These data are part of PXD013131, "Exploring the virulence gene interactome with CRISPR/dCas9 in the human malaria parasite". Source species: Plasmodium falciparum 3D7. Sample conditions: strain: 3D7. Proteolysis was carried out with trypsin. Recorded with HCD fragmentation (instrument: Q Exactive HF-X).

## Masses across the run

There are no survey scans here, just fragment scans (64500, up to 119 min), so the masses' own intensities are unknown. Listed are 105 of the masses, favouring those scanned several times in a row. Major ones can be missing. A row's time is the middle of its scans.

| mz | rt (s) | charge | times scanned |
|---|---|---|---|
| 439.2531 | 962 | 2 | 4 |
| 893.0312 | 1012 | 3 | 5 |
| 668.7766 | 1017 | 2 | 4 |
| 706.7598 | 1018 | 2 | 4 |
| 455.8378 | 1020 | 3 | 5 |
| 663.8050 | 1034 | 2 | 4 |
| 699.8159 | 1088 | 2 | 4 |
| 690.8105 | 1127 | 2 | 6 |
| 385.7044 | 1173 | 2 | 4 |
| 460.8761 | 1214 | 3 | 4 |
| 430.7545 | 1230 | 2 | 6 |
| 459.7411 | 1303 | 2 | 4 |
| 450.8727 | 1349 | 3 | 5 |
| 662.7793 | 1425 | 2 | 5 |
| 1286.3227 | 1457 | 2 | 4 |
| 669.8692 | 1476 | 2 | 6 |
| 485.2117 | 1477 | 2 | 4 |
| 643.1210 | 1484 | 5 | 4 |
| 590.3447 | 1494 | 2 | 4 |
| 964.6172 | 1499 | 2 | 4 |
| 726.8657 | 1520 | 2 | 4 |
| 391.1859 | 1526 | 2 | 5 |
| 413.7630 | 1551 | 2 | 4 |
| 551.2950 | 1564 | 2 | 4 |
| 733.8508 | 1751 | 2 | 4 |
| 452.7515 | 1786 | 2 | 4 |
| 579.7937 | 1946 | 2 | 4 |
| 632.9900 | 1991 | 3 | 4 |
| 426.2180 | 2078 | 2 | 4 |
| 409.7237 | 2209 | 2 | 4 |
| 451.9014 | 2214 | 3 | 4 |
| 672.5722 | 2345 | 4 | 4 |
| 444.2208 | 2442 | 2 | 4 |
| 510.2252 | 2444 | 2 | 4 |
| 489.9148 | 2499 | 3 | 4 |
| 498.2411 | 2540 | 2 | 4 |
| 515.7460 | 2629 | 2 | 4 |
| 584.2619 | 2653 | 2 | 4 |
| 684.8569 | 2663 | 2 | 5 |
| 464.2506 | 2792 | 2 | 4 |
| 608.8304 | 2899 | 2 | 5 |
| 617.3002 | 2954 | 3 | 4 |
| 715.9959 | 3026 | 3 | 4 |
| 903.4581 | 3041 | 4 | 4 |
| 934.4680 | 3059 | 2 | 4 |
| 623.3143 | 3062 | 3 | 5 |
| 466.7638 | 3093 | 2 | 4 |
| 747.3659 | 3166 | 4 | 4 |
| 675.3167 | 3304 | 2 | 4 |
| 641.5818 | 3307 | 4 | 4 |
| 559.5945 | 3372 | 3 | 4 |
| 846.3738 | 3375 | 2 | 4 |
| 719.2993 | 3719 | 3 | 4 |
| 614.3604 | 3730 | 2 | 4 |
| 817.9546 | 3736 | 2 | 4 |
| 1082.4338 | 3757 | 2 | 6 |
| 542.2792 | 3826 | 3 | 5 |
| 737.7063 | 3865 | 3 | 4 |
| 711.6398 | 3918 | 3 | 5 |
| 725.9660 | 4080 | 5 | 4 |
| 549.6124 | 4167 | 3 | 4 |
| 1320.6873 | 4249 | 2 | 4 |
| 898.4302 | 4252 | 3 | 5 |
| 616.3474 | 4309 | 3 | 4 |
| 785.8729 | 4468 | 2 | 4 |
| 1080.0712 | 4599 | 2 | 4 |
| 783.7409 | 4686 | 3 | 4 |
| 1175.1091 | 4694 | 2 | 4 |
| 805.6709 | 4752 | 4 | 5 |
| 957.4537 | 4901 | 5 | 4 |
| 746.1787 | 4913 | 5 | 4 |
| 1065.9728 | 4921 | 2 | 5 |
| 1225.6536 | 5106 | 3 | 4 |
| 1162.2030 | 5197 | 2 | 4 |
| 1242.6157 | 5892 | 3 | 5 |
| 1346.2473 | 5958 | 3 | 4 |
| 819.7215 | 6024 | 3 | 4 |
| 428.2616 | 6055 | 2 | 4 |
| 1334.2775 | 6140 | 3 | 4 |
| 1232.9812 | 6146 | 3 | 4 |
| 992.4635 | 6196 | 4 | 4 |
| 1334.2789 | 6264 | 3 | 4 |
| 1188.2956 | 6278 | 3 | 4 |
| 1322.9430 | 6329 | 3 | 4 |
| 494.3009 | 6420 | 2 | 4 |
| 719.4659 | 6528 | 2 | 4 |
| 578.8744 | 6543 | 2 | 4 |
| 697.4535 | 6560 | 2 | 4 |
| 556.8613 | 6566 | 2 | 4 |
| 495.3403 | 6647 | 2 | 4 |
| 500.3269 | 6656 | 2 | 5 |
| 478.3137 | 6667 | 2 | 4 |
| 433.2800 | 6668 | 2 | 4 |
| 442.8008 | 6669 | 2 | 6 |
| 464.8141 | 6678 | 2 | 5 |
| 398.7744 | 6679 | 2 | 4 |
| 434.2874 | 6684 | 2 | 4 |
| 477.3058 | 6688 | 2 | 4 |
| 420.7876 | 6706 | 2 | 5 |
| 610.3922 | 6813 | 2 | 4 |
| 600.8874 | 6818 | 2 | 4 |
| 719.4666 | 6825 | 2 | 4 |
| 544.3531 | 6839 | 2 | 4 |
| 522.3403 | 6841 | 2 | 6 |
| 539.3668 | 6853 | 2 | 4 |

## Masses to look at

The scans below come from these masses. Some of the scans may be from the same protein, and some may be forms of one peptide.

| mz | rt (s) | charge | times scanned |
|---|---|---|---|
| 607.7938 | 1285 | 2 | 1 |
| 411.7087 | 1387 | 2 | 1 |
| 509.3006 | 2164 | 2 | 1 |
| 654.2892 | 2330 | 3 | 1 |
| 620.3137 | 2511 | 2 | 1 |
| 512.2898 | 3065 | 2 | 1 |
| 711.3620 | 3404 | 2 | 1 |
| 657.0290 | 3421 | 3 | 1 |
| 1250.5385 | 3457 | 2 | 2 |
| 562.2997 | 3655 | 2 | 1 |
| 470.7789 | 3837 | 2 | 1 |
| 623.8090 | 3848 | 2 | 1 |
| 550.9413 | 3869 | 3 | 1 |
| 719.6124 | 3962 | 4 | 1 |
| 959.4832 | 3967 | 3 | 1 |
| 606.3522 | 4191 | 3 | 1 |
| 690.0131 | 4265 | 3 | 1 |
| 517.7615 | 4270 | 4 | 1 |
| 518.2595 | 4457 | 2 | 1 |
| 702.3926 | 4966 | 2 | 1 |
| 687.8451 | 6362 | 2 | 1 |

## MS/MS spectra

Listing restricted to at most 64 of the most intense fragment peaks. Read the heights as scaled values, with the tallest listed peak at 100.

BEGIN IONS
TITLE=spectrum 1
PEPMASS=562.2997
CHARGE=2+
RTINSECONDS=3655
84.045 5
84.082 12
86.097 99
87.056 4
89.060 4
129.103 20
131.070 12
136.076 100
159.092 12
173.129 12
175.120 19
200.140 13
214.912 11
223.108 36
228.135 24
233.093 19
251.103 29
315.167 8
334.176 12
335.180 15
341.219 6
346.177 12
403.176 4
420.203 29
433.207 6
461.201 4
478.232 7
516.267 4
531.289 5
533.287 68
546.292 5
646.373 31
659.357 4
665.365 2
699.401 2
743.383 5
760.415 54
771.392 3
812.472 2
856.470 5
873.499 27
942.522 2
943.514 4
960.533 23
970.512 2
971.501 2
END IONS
Ranking:
1) YSLNIIMNR	very strong
Protein: RNA helicase (PF3D7_0810600, Q8IAU1)
Fragment matches: immonium L/I = 86.097, immonium N = 87.056, immonium Y = 136.076, y1 = 175.120, internal-LN-CO = 200.140, a2 = 223.108, internal-LN = 228.135, b2-H2O = 233.093, b2 = 251.103, internal-SLN = 315.167, internal-LNI = 341.219, b3-H2O = 346.177, y3-NH3 = 403.176, y3 = 420.203, b4-NH3 = 461.201, b4 = 478.232, y4-NH3 = 516.267, y4 = 533.287, y5 = 646.373, y6-NH3 = 743.383, y6 = 760.415, y7-NH3 = 856.470, y7 = 873.499, y8-H2O = 942.522, y8-NH3 = 943.514, y8 = 960.533

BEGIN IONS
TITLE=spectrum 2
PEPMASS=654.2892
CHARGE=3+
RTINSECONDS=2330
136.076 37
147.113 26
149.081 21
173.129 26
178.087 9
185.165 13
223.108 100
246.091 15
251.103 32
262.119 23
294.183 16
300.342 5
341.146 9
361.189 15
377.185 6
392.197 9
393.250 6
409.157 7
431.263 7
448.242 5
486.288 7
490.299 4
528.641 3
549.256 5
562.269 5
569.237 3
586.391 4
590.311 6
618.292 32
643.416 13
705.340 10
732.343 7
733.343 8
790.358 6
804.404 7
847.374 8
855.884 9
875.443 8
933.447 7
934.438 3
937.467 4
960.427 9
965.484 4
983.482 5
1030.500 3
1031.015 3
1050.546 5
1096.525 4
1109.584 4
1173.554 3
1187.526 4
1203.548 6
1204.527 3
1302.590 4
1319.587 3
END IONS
Ranking:
1) SYMNYVDKNNNPENMK	very strong
Protein: RNA helicase (PF3D7_0810600, Q8IAU1)
Fragment matches: immonium Y = 136.076, y1 = 147.113, a2 = 223.108, internal-MN = 246.091, b2 = 251.103, internal-NPE = 341.146, internal-NYV = 377.185, y3 = 392.197, internal-YMN = 409.157, y5 = 618.292, y6 = 732.343, y12²⁺ = 733.343, y13²⁺ = 790.358, y14-NH3²⁺ = 847.374, y14²⁺ = 855.884, y8 = 960.427, y10 = 1203.548

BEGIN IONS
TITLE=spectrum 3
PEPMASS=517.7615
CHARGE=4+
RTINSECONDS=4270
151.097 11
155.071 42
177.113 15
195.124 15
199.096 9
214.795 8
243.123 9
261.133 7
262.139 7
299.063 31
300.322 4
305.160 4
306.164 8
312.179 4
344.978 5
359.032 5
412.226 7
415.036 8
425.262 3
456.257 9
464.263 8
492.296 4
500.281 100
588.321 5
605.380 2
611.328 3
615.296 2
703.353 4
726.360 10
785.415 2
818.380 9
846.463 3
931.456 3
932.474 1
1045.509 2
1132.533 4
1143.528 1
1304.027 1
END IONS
Ranking:
1) HVINFDLPSNIDDYIHR	very strong
Protein: RNA helicase (PF3D7_0810600, Q8IAU1)
Fragment matches: b5²⁺ = 306.164, y2 = 312.179, y3 = 425.262, b4 = 464.263, y4 = 588.321, b5 = 611.328, y10²⁺ = 615.296, y5 = 703.353, b6 = 726.360, y6 = 818.380, y7 = 931.456, y8 = 1045.509, y9 = 1132.533

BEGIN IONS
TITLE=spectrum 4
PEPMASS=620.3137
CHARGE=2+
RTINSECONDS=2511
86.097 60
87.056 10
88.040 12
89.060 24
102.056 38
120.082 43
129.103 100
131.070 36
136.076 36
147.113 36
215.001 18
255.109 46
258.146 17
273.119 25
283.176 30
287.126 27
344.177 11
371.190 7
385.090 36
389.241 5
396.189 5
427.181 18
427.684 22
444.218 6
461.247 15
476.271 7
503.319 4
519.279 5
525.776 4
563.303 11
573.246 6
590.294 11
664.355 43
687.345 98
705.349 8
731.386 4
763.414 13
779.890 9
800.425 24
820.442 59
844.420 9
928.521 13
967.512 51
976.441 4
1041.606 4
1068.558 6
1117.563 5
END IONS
Ranking:
1) NGTFGVTSSIEK	very strong
Protein: Replication protein A1, small (PF3D7_0904800, Q8I3A1)
Fragment matches: immonium L/I = 86.097, a1 = 87.056, immonium E = 102.056, immonium F = 120.082, y1-H2O = 129.103, y1 = 147.113, b3-H2O = 255.109, y2-H2O = 258.146, b3 = 273.119, y3 = 389.241, y4 = 476.271, y10-H2O²⁺ = 525.776, y5 = 563.303, y6 = 664.355, y7 = 763.414, y8 = 820.442, y9 = 967.512, y10 = 1068.558

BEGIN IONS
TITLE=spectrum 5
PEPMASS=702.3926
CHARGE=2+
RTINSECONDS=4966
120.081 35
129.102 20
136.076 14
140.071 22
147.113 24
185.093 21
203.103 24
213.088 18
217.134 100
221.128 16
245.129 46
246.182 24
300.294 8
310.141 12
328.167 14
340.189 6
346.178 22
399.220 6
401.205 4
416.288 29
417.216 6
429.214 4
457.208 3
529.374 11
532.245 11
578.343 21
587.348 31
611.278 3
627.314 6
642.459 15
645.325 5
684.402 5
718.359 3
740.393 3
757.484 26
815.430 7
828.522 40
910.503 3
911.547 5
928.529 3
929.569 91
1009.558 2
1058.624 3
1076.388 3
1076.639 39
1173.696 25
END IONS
Ranking:
1) ETPFTADLIGIVK	very strong
Protein: Replication protein A1, small (PF3D7_0904800, Q8I3A1)
Fragment matches: immonium F = 120.081, y1-H2O = 129.102, y1 = 147.113, a2 = 203.103, b2-H2O = 213.088, internal-PF-CO = 217.134, internal-PF = 245.129, y2 = 246.182, b3-H2O = 310.141, internal-TPF-H2O = 328.167, internal-TPF = 346.178, internal-TADL = 401.205, y4 = 416.288, internal-PFTA = 417.216, b4-H2O = 457.208, y5 = 529.374, internal-PFTAD = 532.245, y11-H2O²⁺ = 578.343, y11²⁺ = 587.348, y6 = 642.459, internal-PFTADL = 645.325, y7 = 757.484, y8 = 828.522, y9 = 929.569, y10-H2O = 1058.624, y10 = 1076.639, y11 = 1173.696

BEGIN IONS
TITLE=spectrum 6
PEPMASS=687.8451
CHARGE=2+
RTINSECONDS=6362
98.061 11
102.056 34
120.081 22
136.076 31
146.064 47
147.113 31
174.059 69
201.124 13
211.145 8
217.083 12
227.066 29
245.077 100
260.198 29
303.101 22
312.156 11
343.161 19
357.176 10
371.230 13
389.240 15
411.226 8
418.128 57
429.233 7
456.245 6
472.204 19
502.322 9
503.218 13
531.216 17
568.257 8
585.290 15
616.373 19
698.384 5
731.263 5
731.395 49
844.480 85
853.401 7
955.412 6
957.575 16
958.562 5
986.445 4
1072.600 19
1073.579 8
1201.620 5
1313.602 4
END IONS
Ranking:
1) (+42.01)-MEDILDNIEIK	very strong
Protein: Kinetochore protein SPC25 (PF3D7_1345900, A0A5K1K999)
Fragment matches: immonium E = 102.056, a1 = 146.064, y1 = 147.113, b1 = 174.059, internal-ED-CO = 217.083, internal-ED-H2O = 227.066, internal-ED = 245.077, y2 = 260.198, b2 = 303.101, internal-LDN = 343.161, internal-NIE = 357.176, y3-H2O = 371.230, y3 = 389.240, b3 = 418.128, internal-ILDN = 456.245, internal-DNIE = 472.204, y4 = 502.322, a4 = 503.218, b4 = 531.216, y5 = 616.373, y6 = 731.395, y7 = 844.480, y8 = 957.575, b8 = 986.445, y9 = 1072.600, y10 = 1201.620

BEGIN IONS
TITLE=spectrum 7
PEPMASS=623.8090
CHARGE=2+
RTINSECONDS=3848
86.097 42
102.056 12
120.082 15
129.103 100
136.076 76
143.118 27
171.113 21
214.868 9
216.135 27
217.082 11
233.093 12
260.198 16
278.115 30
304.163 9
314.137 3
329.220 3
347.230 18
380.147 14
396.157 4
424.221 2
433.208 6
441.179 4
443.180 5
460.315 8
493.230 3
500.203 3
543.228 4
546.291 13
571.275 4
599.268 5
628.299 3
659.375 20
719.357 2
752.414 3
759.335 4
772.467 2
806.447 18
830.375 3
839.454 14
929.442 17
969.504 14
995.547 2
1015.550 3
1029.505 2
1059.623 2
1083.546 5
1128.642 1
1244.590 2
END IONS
Ranking:
1) YNYFLIEER	very strong
Protein: Gamete antigen 27/25 (PF3D7_1302100, Q8IEU2)
Fragment matches: immonium L/I = 86.097, immonium E = 102.056, immonium F = 120.082, immonium Y = 136.076, b2 = 278.115, y2 = 304.163, y3 = 433.208, b3 = 441.179, y4 = 546.291, y5 = 659.375, y6 = 806.447, y7 = 969.504, y8 = 1083.546
Another precursor seems to contribute: VAMKPSEEGVSEYLSKL/3 at m/z 622.99, with b2 = 171.113, y2 = 260.198, y3 = 347.230, y4 = 460.315, y7 = 839.454, b9 = 929.442, y9 = 995.547, b12 = 1244.590

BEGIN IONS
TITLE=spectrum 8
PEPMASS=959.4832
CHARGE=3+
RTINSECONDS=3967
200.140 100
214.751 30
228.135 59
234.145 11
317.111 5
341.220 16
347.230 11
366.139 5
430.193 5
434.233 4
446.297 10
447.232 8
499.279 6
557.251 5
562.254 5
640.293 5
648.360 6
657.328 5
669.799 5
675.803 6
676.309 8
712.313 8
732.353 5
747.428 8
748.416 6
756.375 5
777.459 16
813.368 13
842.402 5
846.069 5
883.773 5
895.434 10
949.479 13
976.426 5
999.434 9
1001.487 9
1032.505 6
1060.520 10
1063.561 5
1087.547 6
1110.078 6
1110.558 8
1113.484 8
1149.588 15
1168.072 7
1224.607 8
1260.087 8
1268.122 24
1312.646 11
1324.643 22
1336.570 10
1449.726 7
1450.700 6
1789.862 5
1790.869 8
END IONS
Ranking:
1) NILSNDVTQTPDKHYSISDVSDVLSK selected as M+1	very strong
Protein: Replication protein A1, small (PF3D7_0904800, Q8I3A1)
Fragment matches: a2 = 200.140, b2 = 228.135, y2 = 234.145, internal-SND = 317.111, b3 = 341.220, y3 = 347.230, internal-LSND = 430.193, y4 = 446.297, b6-NH3 = 640.293, y6 = 648.360, b6 = 657.328, y7 = 747.428, b7 = 756.375, y9 = 949.479, y18-NH3²⁺ = 1001.487, y19²⁺ = 1060.520, y20²⁺ = 1110.078, y11 = 1149.588, y22²⁺ = 1224.607, y23²⁺ = 1268.122, y12 = 1312.646, y24²⁺ = 1324.643, y13 = 1449.726, y16 = 1789.862, y16 M+1 = 1790.869

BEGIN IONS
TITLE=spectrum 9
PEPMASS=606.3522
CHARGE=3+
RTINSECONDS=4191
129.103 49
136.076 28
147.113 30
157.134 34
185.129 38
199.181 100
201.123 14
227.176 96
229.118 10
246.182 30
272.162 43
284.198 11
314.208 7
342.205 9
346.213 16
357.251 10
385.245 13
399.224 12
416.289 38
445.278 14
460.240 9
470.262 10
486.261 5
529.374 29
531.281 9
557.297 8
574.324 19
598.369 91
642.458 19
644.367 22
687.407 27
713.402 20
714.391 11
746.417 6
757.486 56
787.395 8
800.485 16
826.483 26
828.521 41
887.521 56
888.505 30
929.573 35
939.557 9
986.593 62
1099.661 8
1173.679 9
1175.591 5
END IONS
Compared with scan 5, the neutral mass is about 413.26 Da heavier. Recurring here: scan 5's y2, y4, y5, y6, y7, y8, y9 and y11.
Ranking:
1) IATKETPFTADLIGIVK	very strong
Protein: Replication protein A1, small (PF3D7_0904800, Q8I3A1)
Fragment matches: y1-H2O = 129.103, y1 = 147.113, a2 = 157.134, b2 = 185.129, y2 = 246.182, b5²⁺ = 272.162, internal-LIG = 284.198, internal-DLI = 342.205, internal-DLIG = 399.224, y4 = 416.289, internal-TKET = 460.240, b9-H2O²⁺ = 486.261, y5 = 529.374, y6 = 642.458, b6 = 644.367, y7 = 757.486, y8 = 828.521, y9 = 929.573, y11 = 1173.679, b11 = 1175.591

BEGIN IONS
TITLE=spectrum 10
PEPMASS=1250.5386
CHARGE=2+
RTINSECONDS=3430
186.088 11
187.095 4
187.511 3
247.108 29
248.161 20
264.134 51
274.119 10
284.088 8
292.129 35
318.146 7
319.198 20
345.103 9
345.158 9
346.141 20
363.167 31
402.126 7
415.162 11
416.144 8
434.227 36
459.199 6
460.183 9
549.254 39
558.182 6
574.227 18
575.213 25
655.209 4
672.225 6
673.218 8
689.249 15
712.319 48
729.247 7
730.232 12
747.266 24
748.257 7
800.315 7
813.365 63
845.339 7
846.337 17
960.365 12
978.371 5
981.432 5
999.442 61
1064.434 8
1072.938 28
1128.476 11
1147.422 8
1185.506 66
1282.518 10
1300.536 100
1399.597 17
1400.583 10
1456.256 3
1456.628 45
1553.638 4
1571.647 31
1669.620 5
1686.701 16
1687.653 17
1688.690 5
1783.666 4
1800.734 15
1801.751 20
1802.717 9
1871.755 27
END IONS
Ranking: none found

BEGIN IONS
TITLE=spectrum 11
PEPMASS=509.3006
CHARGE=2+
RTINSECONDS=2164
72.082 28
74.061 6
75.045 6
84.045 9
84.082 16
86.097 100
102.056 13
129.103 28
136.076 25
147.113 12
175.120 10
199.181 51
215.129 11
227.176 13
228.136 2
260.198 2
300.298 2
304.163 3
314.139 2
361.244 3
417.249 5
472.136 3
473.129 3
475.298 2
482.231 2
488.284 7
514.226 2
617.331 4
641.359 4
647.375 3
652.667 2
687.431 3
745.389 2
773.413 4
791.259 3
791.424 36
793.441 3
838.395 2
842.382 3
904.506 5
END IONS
Ranking:
1) LLGSNATTLK	strong
Protein: KRR1 small subunit processome component (PF3D7_0208200, O96169)
Fragment matches: immonium T = 74.061, immonium K-NH3 = 84.082, immonium L/I = 86.097, y1-H2O = 129.103, y1 = 147.113, a2 = 199.181, b2 = 227.176, y2 = 260.198, y3 = 361.244, y6 = 647.375, y8-H2O = 773.413, y8 = 791.424, y9 = 904.506

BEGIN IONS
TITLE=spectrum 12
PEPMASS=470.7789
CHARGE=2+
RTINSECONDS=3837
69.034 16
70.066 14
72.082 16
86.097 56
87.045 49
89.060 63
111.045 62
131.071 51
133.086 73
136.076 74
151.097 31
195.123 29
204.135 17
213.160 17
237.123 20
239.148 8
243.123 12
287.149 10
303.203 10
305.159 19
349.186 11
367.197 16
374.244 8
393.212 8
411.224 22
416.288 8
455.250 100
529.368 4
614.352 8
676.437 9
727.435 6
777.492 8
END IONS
Ranking:
1) YTFLLVGK	very strong
Protein: RNA helicase (PF3D7_0810600, Q8IAU1)
Fragment matches: immonium V = 72.082, immonium L/I = 86.097, immonium Y = 136.076, y2 = 204.135, a2 = 237.123, y3 = 303.203, internal-FLL = 374.244, y4 = 416.288, y5 = 529.368, y6 = 676.437, y7 = 777.492

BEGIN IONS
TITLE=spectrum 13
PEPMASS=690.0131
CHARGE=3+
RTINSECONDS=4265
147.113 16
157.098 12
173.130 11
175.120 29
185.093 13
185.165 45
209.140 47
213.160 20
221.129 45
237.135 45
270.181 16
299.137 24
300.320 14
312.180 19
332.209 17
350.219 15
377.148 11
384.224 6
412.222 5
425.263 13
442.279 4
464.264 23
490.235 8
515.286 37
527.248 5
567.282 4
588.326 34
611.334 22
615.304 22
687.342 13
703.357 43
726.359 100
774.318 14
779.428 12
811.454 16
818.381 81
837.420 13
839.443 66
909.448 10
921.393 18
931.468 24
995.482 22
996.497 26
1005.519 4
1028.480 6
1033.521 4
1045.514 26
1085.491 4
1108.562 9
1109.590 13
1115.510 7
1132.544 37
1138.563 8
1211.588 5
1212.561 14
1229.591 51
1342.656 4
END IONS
Same neutral mass as scan 3, at another charge and at about the same time. Recurring here: that scan's y3, y4, y5, y6, y7, y8, y9 and y10²⁺.
Ranking:
1) HVINFDLPSNIDDYIHR	very strong
Protein: RNA helicase (PF3D7_0810600, Q8IAU1)
Fragment matches: internal-PS-CO = 157.098, y1 = 175.120, internal-PS = 185.093, internal-VI-CO = 185.165, a2 = 209.140, internal-VI = 213.160, b2 = 237.135, internal-PSN = 299.137, y2 = 312.180, b3-H2O = 332.209, b3 = 350.219, internal-NFD = 377.148, internal-LPSN = 412.222, y3 = 425.263, b4 = 464.264, internal-INFD = 490.235, internal-PSNID = 527.248, y4 = 588.326, b5 = 611.334, y10²⁺ = 615.304, y5 = 703.357, b6 = 726.359, a7 = 811.454, y6 = 818.381, b7 = 839.443, y7 = 931.468, b9-H2O = 1005.519, y8-NH3 = 1028.480, y8 = 1045.514, y9-NH3 = 1115.510, y9 = 1132.544, y10-H2O = 1211.588, y10-NH3 = 1212.561, y10 = 1229.591

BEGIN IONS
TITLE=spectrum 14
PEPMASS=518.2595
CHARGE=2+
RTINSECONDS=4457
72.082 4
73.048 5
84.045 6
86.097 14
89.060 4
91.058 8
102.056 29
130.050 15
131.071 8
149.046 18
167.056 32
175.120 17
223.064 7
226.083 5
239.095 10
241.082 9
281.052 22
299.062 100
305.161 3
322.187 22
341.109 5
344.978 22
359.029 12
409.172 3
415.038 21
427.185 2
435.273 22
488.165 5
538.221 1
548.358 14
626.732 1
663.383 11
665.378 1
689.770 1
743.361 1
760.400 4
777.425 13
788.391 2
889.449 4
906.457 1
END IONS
Ranking:
1) (+42.01)-SENDLLFR	very strong
Protein: Replication protein A1, small (PF3D7_0904800, Q8I3A1)
Fragment matches: immonium E-H2O = 84.045, immonium L/I = 86.097, a1 = 102.056, b1 = 130.050, y1 = 175.120, b2-H2O = 241.082, y2-NH3 = 305.161, y2 = 322.187, y3 = 435.273, b4 = 488.165, y4 = 548.358, y5 = 663.383, y6-NH3 = 760.400, y6 = 777.425, y7-NH3 = 889.449

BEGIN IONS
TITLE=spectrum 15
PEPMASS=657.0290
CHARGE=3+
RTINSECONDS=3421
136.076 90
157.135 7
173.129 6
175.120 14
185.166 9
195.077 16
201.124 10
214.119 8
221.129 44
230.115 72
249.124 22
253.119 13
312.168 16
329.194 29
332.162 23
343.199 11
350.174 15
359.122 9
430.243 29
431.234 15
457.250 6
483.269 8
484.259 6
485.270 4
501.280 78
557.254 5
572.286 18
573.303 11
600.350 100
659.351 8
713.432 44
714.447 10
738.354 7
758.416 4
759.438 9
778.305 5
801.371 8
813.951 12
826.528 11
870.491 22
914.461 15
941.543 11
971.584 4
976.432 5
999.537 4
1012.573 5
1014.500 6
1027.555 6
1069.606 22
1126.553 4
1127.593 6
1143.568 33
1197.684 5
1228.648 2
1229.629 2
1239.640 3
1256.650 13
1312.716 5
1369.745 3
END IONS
Ranking:
1) TQLSNLDKGADIIVATPGR	very strong
Protein: RNA helicase (PF3D7_0810600, Q8IAU1)
Fragment matches: internal-LS-CO = 173.129, y1 = 175.120, internal-LS = 201.124, b2 = 230.115, y3-NH3 = 312.168, y3 = 329.194, b3 = 343.199, y4 = 430.243, y5-H2O = 483.269, y5-NH3 = 484.259, y5 = 501.280, b11²⁺ = 572.286, y6 = 600.350, y7 = 713.432, y16²⁺ = 813.951, y8 = 826.528, y17²⁺ = 870.491, y9 = 941.543, y10 = 1012.573, y11 = 1069.606, b11-NH3 = 1126.553, b11 = 1143.568, y12 = 1197.684, b12-NH3 = 1239.640, b12 = 1256.650, y13 = 1312.716, b13 = 1369.745

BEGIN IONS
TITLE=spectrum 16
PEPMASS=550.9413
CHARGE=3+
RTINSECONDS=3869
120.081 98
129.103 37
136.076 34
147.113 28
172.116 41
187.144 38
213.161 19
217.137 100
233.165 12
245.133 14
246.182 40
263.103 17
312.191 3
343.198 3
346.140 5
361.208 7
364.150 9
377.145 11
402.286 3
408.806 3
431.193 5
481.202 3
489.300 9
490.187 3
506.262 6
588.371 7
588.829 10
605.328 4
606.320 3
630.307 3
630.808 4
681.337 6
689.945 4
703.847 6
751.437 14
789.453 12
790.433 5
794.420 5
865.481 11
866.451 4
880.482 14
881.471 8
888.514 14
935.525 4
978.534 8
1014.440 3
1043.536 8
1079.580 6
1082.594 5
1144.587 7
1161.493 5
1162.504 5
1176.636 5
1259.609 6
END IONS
Ranking:
1) MLFDTYEYVKDVK	very strong
Protein: Gamete antigen 27/25 (PF3D7_1302100, Q8IEU2)
Fragment matches: immonium F = 120.081, y1-H2O = 129.103, immonium Y = 136.076, y1 = 147.113, a2 = 217.137, b2 = 245.133, y2 = 246.182, internal-FD = 263.103, y3-H2O = 343.198, internal-FDT-H2O = 346.140, y3 = 361.208, internal-FDT = 364.150, y4 = 489.300, internal-YVKD = 506.262, y5 = 588.371, y10²⁺ = 630.307, y10²⁺ M+1 = 630.808, y11²⁺ = 703.847, y6 = 751.437, y7 = 880.482, y8 = 1043.536, y9 = 1144.587, b9 = 1162.504, y10 = 1259.609

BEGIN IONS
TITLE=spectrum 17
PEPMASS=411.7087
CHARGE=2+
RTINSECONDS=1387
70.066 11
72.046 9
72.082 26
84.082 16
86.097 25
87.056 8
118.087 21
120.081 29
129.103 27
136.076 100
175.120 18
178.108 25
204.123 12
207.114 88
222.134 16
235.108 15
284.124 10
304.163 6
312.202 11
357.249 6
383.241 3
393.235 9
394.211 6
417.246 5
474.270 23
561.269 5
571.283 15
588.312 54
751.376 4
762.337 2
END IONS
Ranking:
1) AYNGIER	very strong
Protein: Replication protein A1, small (PF3D7_0904800, Q8I3A1)
Fragment matches: immonium L/I = 86.097, immonium N = 87.056, immonium Y = 136.076, y1 = 175.120, a2 = 207.114, b2 = 235.108, y2 = 304.163, y3 = 417.246, y4 = 474.270, y5-NH3 = 571.283, y5 = 588.312, y6 = 751.376

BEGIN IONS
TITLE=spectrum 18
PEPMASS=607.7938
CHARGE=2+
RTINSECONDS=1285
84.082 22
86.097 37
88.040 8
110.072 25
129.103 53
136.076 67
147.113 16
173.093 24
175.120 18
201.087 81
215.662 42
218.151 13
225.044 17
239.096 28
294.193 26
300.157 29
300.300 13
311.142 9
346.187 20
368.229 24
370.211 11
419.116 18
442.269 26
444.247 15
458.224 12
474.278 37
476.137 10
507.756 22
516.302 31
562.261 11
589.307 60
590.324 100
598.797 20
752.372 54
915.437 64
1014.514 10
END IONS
Ranking:
1) EAVYYDKGNR	very strong
Protein: type I protein arginine methyltransferase (PF3D7_1426200, Q8ILK1)
Fragment matches: immonium K-NH3 = 84.082, immonium D = 88.040, immonium Y = 136.076, a2 = 173.093, y1 = 175.120, b2 = 201.087, b3 = 300.157, y3 = 346.187, y7²⁺ = 458.224, y4 = 474.278, y8²⁺ = 507.756, y5 = 589.307, precursor-H2O²⁺ = 598.797, y6 = 752.372, y7 = 915.437, y8 = 1014.514

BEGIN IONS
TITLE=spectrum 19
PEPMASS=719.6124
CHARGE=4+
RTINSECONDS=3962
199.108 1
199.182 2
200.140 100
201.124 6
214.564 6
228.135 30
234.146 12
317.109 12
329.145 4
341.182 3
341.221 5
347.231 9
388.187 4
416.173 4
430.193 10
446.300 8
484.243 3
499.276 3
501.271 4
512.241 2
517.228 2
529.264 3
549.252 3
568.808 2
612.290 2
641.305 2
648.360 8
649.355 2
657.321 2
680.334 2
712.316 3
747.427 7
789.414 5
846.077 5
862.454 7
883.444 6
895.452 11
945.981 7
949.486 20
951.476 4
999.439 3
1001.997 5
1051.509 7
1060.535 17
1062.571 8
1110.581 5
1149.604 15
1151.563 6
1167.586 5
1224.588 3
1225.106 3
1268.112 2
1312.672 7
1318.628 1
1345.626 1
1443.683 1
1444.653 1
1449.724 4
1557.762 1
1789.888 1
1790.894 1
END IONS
Ranking:
1) NILSNDVTQTPDKHYSISDVSDVLSK	very strong
Protein: Replication protein A1, small (PF3D7_0904800, Q8I3A1)
Fragment matches: internal-TP = 199.108, a2 = 200.140, internal-LS = 201.124, b2 = 228.135, y2 = 234.146, internal-SND = 317.109, internal-NDV = 329.145, internal-PDK = 341.182, b3 = 341.221, y3 = 347.231, internal-LSND = 430.193, y4 = 446.300, internal-PDKHY = 641.305, y6 = 648.360, b6 = 657.321, y7 = 747.427, y14²⁺ = 789.414, y8 = 862.454, y24³⁺ = 883.444, y16²⁺ = 895.452, y17²⁺ = 945.981, y9 = 949.486, y19²⁺ = 1060.535, y10 = 1062.571, y11 = 1149.604, y21²⁺ = 1167.586, y22²⁺ = 1224.588, y23²⁺ = 1268.112, y12 = 1312.672, y13 = 1449.724, y16 = 1789.888, y16 M+1 = 1790.894

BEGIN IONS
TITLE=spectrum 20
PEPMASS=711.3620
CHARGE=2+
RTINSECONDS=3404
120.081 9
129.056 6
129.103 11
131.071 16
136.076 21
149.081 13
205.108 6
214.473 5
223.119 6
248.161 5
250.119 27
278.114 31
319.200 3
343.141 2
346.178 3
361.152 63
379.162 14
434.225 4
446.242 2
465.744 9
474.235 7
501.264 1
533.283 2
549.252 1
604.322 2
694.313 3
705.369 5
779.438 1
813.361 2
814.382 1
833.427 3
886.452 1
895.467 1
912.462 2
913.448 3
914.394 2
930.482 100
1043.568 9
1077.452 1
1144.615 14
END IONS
Ranking:
1) NYTIPQTAWATR	very strong
Protein: RNA helicase (PF3D7_0810600, Q8IAU1)
Fragment matches: immonium Y = 136.076, a2 = 250.119, b2 = 278.114, b3-H2O = 361.152, b3 = 379.162, y8²⁺ = 465.744, b4-H2O = 474.235, y4 = 533.283, y5 = 604.322, y6 = 705.369, y7 = 833.427, y8-NH3 = 913.448, y8 = 930.482, y9 = 1043.568, y10 = 1144.615

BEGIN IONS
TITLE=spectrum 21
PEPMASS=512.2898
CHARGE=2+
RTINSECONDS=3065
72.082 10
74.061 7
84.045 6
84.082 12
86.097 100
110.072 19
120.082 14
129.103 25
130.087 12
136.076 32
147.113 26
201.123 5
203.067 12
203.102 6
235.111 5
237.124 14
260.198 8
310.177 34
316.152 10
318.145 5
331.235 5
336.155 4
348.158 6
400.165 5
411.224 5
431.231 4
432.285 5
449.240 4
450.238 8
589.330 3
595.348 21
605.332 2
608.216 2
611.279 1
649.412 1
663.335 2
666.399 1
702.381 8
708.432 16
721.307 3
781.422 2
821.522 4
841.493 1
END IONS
Ranking:
1) SDIIYTAIK	very strong
Protein: type I protein arginine methyltransferase (PF3D7_1426200, Q8ILK1)
Fragment matches: immonium T = 74.061, immonium K-NH3 = 84.082, immonium L/I = 86.097, y1-H2O = 129.103, y1-NH3 = 130.087, immonium Y = 136.076, y1 = 147.113, b2 = 203.067, y2 = 260.198, b3 = 316.152, internal-YTA-H2O = 318.145, y3 = 331.235, internal-YTA = 336.155, b4-H2O = 411.224, y4 = 432.285, internal-IYTA = 449.240, y5 = 595.348, y6 = 708.432, y7 = 821.522

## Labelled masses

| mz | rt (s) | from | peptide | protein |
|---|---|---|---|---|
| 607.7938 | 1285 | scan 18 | EAVYYDKGNR | type I protein arginine methyltransferase (Q8ILK1) |
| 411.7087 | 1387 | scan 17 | AYNGIER | Replication protein A1, small (Q8I3A1) |
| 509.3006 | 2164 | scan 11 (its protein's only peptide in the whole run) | LLGSNATTLK | KRR1 small subunit processome component (O96169) (rests on one peptide) |
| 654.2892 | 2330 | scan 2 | SYMNYVDKNNNPENMK | RNA helicase (Q8IAU1) |
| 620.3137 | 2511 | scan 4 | NGTFGVTSSIEK | Replication protein A1, small (Q8I3A1) |
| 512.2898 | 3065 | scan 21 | SDIIYTAIK | type I protein arginine methyltransferase (Q8ILK1) |
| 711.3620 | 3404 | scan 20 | NYTIPQTAWATR | RNA helicase (Q8IAU1) |
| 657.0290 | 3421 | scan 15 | TQLSNLDKGADIIVATPGR | RNA helicase (Q8IAU1) |
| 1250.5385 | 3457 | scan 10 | unassigned | - |
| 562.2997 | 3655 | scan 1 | YSLNIIMNR | RNA helicase (Q8IAU1) |
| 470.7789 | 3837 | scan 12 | YTFLLVGK | RNA helicase (Q8IAU1) |
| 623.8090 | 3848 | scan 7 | YNYFLIEER | Gamete antigen 27/25 (Q8IEU2) |
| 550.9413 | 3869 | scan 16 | MLFDTYEYVKDVK | Gamete antigen 27/25 (Q8IEU2) |
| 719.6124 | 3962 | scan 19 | NILSNDVTQTPDKHYSISDVSDVLSK | Replication protein A1, small (Q8I3A1) |
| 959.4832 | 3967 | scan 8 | NILSNDVTQTPDKHYSISDVSDVLSK selected as M+1 | Replication protein A1, small (Q8I3A1) |
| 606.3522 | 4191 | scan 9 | IATKETPFTADLIGIVK | Replication protein A1, small (Q8I3A1) |
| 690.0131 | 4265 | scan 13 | HVINFDLPSNIDDYIHR | RNA helicase (Q8IAU1) |
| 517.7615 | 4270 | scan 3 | HVINFDLPSNIDDYIHR | RNA helicase (Q8IAU1) |
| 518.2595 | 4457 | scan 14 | (+42.01)-SENDLLFR | Replication protein A1, small (Q8I3A1) |
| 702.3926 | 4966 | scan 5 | ETPFTADLIGIVK | Replication protein A1, small (Q8I3A1) |
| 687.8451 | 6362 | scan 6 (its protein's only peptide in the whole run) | (+42.01)-MEDILDNIEIK | Kinetochore protein SPC25 (A0A5K1K999) (rests on one peptide) |

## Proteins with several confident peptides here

- Scans 1, 2, 3, 12, 13, 15 and 20: 6 peptides of RNA helicase (PF3D7_0810600, Q8IAU1). These scans cover residues 142-157, 302-313, 391-399, 493-511, 605-612 and 716-732 of its 941 residues.
- Scans 4, 5, 8, 9, 14, 17 and 19: 6 peptides of Replication protein A1, small (PF3D7_0904800, Q8I3A1). These scans cover residues 2-9, 132-148, 216-227, 260-285 and 425-431 of its 484 residues.
- Scans 7 and 16: 2 peptides of Gamete antigen 27/25 (PF3D7_1302100, Q8IEU2). These scans cover residues 84-92 and 161-173 of its 217 residues.
- Scans 18 and 21: 2 peptides of type I protein arginine methyltransferase (PF3D7_1426200, Q8ILK1). These scans cover residues 17-26 and 150-158 of its 401 residues.